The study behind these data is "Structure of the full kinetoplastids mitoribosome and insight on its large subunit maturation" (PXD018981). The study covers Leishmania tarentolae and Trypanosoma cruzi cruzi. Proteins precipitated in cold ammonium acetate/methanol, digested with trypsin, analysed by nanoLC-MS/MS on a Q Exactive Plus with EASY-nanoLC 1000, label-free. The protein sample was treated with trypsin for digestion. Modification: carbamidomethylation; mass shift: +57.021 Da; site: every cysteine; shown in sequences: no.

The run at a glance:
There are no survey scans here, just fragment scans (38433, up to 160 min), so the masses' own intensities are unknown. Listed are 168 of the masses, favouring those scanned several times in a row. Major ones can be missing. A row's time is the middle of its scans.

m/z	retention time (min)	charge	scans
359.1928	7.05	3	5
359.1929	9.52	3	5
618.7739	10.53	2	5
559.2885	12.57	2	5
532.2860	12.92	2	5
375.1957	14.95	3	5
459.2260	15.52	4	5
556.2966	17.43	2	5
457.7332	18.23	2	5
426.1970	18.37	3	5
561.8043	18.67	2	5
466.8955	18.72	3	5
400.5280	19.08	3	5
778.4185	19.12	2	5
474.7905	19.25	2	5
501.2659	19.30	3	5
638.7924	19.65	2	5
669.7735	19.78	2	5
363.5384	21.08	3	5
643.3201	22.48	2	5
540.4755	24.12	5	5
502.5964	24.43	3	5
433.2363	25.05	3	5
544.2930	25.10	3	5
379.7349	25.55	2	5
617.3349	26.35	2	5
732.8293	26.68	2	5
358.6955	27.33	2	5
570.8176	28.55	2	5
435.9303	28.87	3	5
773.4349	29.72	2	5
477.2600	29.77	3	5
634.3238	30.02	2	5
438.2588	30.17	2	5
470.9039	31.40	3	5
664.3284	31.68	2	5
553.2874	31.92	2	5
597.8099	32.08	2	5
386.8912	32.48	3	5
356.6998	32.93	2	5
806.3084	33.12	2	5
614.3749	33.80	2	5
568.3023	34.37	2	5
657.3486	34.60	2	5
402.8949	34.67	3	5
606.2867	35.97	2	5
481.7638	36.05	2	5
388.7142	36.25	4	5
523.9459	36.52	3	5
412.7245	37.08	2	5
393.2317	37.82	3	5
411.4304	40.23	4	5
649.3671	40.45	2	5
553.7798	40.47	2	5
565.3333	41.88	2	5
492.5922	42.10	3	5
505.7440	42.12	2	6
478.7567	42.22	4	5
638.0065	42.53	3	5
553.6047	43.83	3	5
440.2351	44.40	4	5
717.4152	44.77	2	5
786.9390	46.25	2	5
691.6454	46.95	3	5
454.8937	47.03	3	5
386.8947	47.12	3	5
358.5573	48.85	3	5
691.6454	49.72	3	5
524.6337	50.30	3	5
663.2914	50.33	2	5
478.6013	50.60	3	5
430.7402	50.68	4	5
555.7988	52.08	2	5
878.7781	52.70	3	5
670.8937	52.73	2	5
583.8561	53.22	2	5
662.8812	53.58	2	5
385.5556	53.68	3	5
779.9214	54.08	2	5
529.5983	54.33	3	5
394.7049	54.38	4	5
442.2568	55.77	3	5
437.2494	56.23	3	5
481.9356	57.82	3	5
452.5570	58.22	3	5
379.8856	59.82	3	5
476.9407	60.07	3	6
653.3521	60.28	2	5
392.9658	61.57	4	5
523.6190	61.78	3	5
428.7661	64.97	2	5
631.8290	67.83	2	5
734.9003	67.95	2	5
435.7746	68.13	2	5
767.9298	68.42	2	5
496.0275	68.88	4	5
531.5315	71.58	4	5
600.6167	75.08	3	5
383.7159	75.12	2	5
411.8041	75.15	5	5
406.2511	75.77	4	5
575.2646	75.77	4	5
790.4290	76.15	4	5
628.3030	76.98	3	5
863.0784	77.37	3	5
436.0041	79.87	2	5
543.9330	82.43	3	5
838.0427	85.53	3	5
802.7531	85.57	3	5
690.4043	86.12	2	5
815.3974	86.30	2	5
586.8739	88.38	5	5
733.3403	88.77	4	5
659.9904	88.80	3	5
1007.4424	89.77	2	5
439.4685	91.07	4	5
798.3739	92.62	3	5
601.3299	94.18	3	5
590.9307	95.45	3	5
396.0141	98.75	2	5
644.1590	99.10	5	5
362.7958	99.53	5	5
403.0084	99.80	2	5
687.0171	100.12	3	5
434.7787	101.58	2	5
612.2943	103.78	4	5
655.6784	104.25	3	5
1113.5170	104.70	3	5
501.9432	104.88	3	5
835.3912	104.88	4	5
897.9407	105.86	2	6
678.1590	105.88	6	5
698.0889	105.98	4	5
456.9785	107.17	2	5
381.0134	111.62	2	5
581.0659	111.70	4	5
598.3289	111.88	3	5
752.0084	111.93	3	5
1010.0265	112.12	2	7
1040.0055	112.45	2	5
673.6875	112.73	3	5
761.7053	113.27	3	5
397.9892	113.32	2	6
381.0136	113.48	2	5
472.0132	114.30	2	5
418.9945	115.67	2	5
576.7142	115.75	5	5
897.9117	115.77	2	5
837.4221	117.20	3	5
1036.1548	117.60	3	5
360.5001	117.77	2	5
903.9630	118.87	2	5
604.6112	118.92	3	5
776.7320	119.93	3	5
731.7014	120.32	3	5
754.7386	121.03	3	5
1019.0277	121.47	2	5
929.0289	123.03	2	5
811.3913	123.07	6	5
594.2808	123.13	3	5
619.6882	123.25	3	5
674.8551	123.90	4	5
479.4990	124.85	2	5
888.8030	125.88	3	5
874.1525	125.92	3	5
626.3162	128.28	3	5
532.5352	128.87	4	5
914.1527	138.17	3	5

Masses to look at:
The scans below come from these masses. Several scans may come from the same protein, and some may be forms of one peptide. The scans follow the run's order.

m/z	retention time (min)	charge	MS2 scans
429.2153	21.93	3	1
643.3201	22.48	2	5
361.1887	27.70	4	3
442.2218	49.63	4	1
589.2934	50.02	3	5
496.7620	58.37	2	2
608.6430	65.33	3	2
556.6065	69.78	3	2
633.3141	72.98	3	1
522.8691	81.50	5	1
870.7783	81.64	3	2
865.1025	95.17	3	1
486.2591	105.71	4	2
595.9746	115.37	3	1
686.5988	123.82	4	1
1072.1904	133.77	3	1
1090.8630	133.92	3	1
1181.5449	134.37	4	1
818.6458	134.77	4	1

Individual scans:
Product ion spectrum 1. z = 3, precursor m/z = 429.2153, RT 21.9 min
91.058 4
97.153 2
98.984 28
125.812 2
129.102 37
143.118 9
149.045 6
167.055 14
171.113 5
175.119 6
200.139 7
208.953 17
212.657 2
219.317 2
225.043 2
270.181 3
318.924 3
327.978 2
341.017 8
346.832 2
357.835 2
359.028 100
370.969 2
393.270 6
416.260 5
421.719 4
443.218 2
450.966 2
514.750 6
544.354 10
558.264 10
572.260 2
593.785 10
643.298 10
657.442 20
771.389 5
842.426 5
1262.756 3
Best hit: VASGEAKAEHMR - secure
Fragment annotation: a2 (143.12), b2 (171.11), y1 (175.12), y7²⁺ (421.72), y3 (443.22), y9²⁺ (514.75), y10²⁺ (558.26), y4 (572.26), y11²⁺ (593.79), y5 (643.30), y6 (771.39), y7 (842.43)

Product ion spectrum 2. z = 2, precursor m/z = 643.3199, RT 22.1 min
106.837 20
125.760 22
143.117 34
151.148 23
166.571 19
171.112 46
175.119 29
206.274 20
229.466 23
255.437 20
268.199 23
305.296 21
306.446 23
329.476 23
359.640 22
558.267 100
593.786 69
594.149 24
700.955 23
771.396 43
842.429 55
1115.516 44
The same neutral mass as scan 1, at another charge and at about the same time. Shared peaks include that scan's b2, y1, y6, y7, y10²⁺ and y11²⁺.
Best hit: VASGEAKAEHMR - probable
Fragment annotation: a2 (143.12), b2 (171.11), y1 (175.12), y10²⁺ (558.27), y11²⁺ (593.79), y6 (771.40), y7 (842.43), y10 (1115.52)

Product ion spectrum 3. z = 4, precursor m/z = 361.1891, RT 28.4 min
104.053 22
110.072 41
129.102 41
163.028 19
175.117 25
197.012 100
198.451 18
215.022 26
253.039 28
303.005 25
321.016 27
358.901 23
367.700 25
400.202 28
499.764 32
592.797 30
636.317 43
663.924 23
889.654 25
Compared with scan 1, this peptide measures about 156.10 Da heavier. Shared peaks include scan 1's y1. Moved by the same mass, divided by the ion's charge: scan 1's y7²⁺ to 499.76 (y8²⁺ here), y9²⁺ to 592.80 (y10²⁺ here), y10²⁺ to 636.32 (y11²⁺ here).
Best hit: VASGEAKAEHMRR - probable
Fragment annotation: Imm-M (104.05), Imm-H (110.07), y1 (175.12), y6²⁺ (400.20), y8²⁺ (499.76), y10²⁺ (592.80), y11²⁺ (636.32)

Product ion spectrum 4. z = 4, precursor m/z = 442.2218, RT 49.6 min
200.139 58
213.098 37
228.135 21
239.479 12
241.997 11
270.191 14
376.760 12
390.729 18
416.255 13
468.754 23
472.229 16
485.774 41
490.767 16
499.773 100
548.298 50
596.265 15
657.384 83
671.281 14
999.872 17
Best hit: RIAEAARTEPPETMHG - probable
Fragment annotation: y2 (213.10), b2 (270.19), b9-H2O²⁺ (490.77), b9²⁺ (499.77), b10²⁺ (548.30), y6 (671.28)

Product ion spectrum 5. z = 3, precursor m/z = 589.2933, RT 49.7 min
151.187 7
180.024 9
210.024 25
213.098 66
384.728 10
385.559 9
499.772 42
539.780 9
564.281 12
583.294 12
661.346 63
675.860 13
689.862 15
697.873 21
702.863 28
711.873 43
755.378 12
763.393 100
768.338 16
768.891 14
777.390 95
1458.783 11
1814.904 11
Best hit: RIAEAARTEPPETMHG - probable
Fragment annotation: y2 (213.10), b7²⁺ (384.73), b9²⁺ (499.77), b10-NH3²⁺ (539.78), precursor-H2O³⁺ (583.29), b12²⁺ (661.35), b13-H2O²⁺ (702.86), b13²⁺ (711.87), y7 (768.34), b14²⁺ (777.39)

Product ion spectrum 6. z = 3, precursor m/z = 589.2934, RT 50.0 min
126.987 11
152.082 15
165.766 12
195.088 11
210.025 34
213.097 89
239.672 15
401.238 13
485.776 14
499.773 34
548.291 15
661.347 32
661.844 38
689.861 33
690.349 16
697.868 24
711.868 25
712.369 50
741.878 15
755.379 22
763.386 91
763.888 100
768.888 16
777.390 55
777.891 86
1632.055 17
The same neutral mass as scan 4, at another charge and at about the same time. Recurring here: that scan's b9²⁺, b10²⁺ and y2.
Best hit: RIAEAARTEPPETMHG - probable
Fragment annotation: y2-H2O (195.09), y2 (213.10), b9²⁺ (499.77), b10²⁺ (548.29), b12²⁺ (661.35), b12²⁺ M+1 (661.84), b13²⁺ (711.87), b14²⁺ (777.39), b14²⁺ M+1 (777.89)

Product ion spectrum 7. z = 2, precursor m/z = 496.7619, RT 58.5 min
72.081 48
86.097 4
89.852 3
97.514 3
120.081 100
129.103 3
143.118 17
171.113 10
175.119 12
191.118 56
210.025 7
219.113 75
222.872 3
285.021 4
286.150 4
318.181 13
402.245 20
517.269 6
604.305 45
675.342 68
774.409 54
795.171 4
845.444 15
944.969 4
Best hit: FAVASDVQR - secure
Fragment annotation: Imm-V (72.08), Imm-F (120.08), AV-CO internal (143.12), AV internal (171.11), y1 (175.12), a2 (191.12), b2 (219.11), y2-NH3 (286.15), b3 (318.18), y3 (402.25), y4 (517.27), y5 (604.31), y6 (675.34), y7 (774.41), y8 (845.44)

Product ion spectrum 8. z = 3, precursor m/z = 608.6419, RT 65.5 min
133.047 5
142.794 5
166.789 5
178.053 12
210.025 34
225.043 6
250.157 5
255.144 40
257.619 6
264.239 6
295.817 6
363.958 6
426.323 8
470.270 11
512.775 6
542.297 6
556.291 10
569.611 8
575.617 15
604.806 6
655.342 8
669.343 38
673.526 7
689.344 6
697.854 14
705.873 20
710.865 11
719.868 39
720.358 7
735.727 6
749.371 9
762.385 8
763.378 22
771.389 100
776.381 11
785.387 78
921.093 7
Best hit: RIAEAPRTESPETMHV - probable
Fragment annotation: y2 (255.14), b4 (470.27), b9²⁺ (512.78), b10²⁺ (556.29), b12²⁺ (669.34), b13-H2O²⁺ (710.87), b13²⁺ (719.87), b14-H2O²⁺ (776.38), b14²⁺ (785.39)

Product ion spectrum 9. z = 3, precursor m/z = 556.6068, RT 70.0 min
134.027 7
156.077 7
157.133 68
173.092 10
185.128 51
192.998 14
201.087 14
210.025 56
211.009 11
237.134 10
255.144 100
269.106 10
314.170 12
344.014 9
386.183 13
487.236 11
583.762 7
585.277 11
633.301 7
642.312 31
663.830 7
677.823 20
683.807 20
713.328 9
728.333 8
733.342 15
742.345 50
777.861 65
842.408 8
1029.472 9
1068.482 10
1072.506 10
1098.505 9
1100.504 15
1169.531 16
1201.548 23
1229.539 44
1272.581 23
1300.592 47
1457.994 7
Best hit: IAEAPRTESPETMHV - secure
Fragment annotation: a2 (157.13), AE-CO internal (173.09), b2 (185.13), AE internal (201.09), y2-H2O (237.13), y2 (255.14), MH internal (269.11), b3 (314.17), y3 (386.18), y4 (487.24), b12-NH3²⁺ (633.30), y12²⁺ (677.82), y6 (713.33), y13-H2O²⁺ (733.34), y13²⁺ (742.35), y14²⁺ (777.86), y10-NH3 (1169.53)

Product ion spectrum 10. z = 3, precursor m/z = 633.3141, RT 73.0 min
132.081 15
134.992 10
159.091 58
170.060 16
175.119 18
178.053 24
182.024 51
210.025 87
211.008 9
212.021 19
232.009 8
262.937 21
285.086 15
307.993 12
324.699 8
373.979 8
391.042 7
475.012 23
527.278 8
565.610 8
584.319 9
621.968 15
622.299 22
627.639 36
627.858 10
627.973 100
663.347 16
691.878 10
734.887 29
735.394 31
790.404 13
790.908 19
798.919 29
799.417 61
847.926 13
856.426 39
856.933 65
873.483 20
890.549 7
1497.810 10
Best hit: WDQSQSHRPLPYVER - probable
Fragment annotation: Imm-W (159.09), y1 (175.12), precursor-NH3³⁺ (627.64), y5 (663.35), y12²⁺ (734.89), y12²⁺ M+1 (735.39), y13-NH3²⁺ (790.40), y13-NH3²⁺ M+1 (790.91), y13²⁺ (798.92), y14-NH3²⁺ (847.93), y14²⁺ (856.43), y14²⁺ M+1 (856.93), y7 (873.48)

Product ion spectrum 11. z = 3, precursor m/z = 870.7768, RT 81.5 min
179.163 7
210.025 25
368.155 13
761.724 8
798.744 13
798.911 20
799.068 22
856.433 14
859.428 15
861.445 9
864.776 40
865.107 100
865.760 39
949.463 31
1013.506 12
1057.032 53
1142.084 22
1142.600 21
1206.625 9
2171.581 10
Best hit: QAQGISKWDQSQSHRPLPYVER - probable
Fragment annotation: b4-NH3 (368.16), y19³⁺ (761.72), y13²⁺ (798.91), y14²⁺ (856.43), precursor-H2O³⁺ (864.78), precursor-NH3³⁺ (865.11), y15²⁺ (949.46), y16²⁺ (1013.51), y17²⁺ (1057.03), y19²⁺ (1142.08)

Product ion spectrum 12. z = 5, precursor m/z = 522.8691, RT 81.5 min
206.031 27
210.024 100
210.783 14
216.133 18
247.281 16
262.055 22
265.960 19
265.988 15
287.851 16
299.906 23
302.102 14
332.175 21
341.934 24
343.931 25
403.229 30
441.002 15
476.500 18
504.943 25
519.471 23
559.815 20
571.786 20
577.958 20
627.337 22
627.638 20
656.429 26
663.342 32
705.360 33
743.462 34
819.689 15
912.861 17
Best hit: QAQGISKWDQSQSHRPLPYVER - uncertain
Fragment annotation: y5²⁺ (332.18), y3 (403.23), b10²⁺ (571.79), y10²⁺ (627.34), y5 (663.34)

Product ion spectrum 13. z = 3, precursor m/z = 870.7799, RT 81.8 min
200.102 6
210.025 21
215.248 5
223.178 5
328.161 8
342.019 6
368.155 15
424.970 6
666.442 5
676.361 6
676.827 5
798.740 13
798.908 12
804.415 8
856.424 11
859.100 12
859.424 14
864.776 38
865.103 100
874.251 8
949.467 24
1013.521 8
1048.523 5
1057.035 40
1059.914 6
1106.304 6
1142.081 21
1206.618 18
Same precursor as scan 11 and at about the same time. The peaks in common include that scan's y13²⁺, y14²⁺, y15²⁺, y16²⁺, y17²⁺ and y19²⁺.
Best hit: QAQGISKWDQSQSHRPLPYVER - probable
Fragment annotation: b2 (200.10), b3 (328.16), b4-NH3 (368.16), y13²⁺ (798.91), y20³⁺ (804.42), y14²⁺ (856.42), precursor-H2O³⁺ (864.78), precursor-NH3³⁺ (865.10), y15²⁺ (949.47), y16²⁺ (1013.52), y17-NH3²⁺ (1048.52), y17²⁺ (1057.04), y19²⁺ (1142.08)

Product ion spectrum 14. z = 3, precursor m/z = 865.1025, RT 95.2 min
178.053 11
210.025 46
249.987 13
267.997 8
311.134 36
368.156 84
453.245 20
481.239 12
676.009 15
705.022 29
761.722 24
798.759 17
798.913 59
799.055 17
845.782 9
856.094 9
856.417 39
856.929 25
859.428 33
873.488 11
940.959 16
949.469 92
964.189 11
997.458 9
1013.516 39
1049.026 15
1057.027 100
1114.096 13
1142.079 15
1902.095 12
Relative to scan 11, this peptide measures about 17.02 Da lighter. The peaks in common include scan 11's y13²⁺, y14²⁺, y15²⁺, y16²⁺, y17²⁺, y19²⁺ and y19³⁺.
Best hit: (-17.03)-QAQGISKWDQSQSHRPLPYVER - probable
Fragment annotation: b3 (311.13), b4 (368.16), a5 (453.25), b5 (481.24), y19³⁺ (761.72), y13²⁺ (798.91), y14²⁺ (856.42), precursor-NH3³⁺ (859.43), y7 (873.49), y15-NH3²⁺ (940.96), y15²⁺ (949.47), y16²⁺ (1013.52), y17²⁺ (1057.03), y19²⁺ (1142.08)

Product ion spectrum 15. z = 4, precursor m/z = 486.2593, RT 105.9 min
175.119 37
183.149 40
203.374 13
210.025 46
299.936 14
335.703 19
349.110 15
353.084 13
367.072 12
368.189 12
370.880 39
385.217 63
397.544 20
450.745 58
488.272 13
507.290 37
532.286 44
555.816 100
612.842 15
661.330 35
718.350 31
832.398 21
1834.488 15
Best hit: RLDFEGNPLTELPERR - secure
Fragment annotation: y1 (175.12), y5²⁺ (335.70), b3-NH3 (368.19), y9³⁺ (370.88), b3 (385.22), y7²⁺ (450.75), y8²⁺ (507.29), b4 (532.29), y9²⁺ (555.82), y10²⁺ (612.84), b5 (661.33), b6 (718.35), b7 (832.40)

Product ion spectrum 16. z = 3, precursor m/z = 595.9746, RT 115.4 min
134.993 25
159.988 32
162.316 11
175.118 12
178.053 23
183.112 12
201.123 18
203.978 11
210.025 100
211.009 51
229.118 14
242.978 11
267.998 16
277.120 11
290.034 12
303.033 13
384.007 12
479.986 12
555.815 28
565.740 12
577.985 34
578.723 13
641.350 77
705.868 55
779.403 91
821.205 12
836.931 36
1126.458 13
Relative to scan 15, the neutral mass is about 156.11 Da lighter. Recurring here: that scan's y1 and y9²⁺. Shifted by that mass: that scan's b3 to 229.12 (b2 here).
Best hit: LDFEGNPLTELPERR - probable
Fragment annotation: y1 (175.12), a2 (201.12), b2 (229.12), FE internal (277.12), y9²⁺ (555.82), y11²⁺ (641.35), y12²⁺ (705.87), y13²⁺ (779.40)

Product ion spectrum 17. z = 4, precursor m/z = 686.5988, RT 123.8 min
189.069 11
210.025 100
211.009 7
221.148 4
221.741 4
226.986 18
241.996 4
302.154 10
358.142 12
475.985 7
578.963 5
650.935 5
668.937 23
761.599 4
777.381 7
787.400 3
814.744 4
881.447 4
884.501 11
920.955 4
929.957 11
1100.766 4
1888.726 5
Best hit: GMLLPMEIPHEDKSGHSPGPFPTLR - uncertain
Fragment annotation: b2 (189.07), b3 (302.15), PME internal (358.14), y22³⁺ (814.74), y16²⁺ (881.45), y8 (884.50), y17-H2O²⁺ (920.96), y17²⁺ (929.96)

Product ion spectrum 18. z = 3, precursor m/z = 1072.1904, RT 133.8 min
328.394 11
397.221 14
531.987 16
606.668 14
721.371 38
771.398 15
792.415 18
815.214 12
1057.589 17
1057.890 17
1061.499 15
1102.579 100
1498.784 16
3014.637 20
Best hit: GTSAFAWQWWHTQQPWLPNVAPPNHTR as its M+1 isotope - uncertain
Fragment annotation: PWL internal (397.22), y6 (721.37), y7 (792.42), y10 (1102.58), y13 (1498.78)

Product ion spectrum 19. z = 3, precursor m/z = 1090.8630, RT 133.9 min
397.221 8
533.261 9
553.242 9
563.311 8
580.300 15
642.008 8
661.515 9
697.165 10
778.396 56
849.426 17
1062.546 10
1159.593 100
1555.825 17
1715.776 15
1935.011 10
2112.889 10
Best hit: GTSAFAWQWWHTQQPWLPNVAPPNHTGR - uncertain
Fragment annotation: PWL internal (397.22), y11²⁺ (580.30), y7 (778.40), y8 (849.43), y10 (1062.55), y11 (1159.59), y14 (1555.83), b14 (1715.78)

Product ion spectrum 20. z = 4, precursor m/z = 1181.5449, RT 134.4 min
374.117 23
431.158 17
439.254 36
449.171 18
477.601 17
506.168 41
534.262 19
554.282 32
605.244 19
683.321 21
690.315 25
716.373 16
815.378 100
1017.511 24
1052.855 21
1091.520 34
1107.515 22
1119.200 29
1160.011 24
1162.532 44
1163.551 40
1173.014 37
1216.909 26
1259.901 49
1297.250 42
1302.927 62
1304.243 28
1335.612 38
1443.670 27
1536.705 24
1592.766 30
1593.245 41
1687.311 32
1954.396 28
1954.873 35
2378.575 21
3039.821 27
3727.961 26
Best hit: no peptide assigned

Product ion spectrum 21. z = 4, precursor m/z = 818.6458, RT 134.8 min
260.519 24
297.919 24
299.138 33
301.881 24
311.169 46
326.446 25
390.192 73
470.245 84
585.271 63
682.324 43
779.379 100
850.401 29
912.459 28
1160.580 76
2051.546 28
Best hit: GTSAFAWQWWHTQQPWLPNVAPPDHTGR - uncertain
Fragment annotation: b4-H2O (299.14), PNV internal (311.17), y7²⁺ (390.19), y4 (470.25), y5 (585.27), y6 (682.32), y7 (779.38), y11 (1160.58)

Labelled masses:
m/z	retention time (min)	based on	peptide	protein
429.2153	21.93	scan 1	VASGEAKAEHMR	Uncharacterized protein (A0A7J6XVR2)
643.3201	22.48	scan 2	VASGEAKAEHMR	Uncharacterized protein (A0A7J6XVR2)
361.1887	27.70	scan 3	VASGEAKAEHMRR	Uncharacterized protein (A0A7J6XVR2)
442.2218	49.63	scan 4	RIAEAARTEPPETMHG	a variant or close relative of Uncharacterized protein (A0A7J6XVR2)
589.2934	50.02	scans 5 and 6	RIAEAARTEPPETMHG	a variant or close relative of Uncharacterized protein (A0A7J6XVR2)
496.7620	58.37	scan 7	FAVASDVQR	Trifunctional enzyme alpha subunit, mitochondrial-like protein (A0A7J6XYM3)
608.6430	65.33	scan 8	RIAEAPRTESPETMHV	Uncharacterized protein (A0A7J6XVR2)
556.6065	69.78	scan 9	IAEAPRTESPETMHV	Uncharacterized protein (A0A7J6XVR2)
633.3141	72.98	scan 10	WDQSQSHRPLPYVER	Uncharacterized protein (A0A7J6XVR2)
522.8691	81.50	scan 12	QAQGISKWDQSQSHRPLPYVER (uncertain)	Uncharacterized protein (A0A7J6XVR2), if the peptide is right
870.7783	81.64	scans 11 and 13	QAQGISKWDQSQSHRPLPYVER	Uncharacterized protein (A0A7J6XVR2)
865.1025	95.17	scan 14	(-17.03)-QAQGISKWDQSQSHRPLPYVER	Uncharacterized protein (A0A7J6XVR2)
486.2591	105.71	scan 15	RLDFEGNPLTELPERR	Uncharacterized protein (A0A7J6XVR2)
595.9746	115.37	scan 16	LDFEGNPLTELPERR	Uncharacterized protein (A0A7J6XVR2)
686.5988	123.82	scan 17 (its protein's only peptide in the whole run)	GMLLPMEIPHEDKSGHSPGPFPTLR (uncertain)	Putative P27 protein (A0A2V2VWD6), if the peptide is right (rests on one peptide)
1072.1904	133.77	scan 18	GTSAFAWQWWHTQQPWLPNVAPPNHTR as its M+1 isotope (uncertain)	Uncharacterized protein (A0A7J6XVR2), if the peptide is right
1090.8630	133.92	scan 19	GTSAFAWQWWHTQQPWLPNVAPPNHTGR (uncertain)	a variant or close relative of Uncharacterized protein (A0A7J6XVR2), if the peptide is right
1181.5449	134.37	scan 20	unassigned	-
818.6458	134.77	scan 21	GTSAFAWQWWHTQQPWLPNVAPPDHTGR (uncertain)	a variant or close relative of Uncharacterized protein (A0A7J6XVR2), if the peptide is right

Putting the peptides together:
- Scans 1, 2, 3, 4, 5, 6, 8, 9, 10, 11, 13, 14, 15 and 16: 9 peptides of Uncharacterized protein (ECC02_008699, A0A7J6XVR2, Trypanosoma cruzi) or of its close relatives. Scans 12, 18, 19 and 21 may belong here too.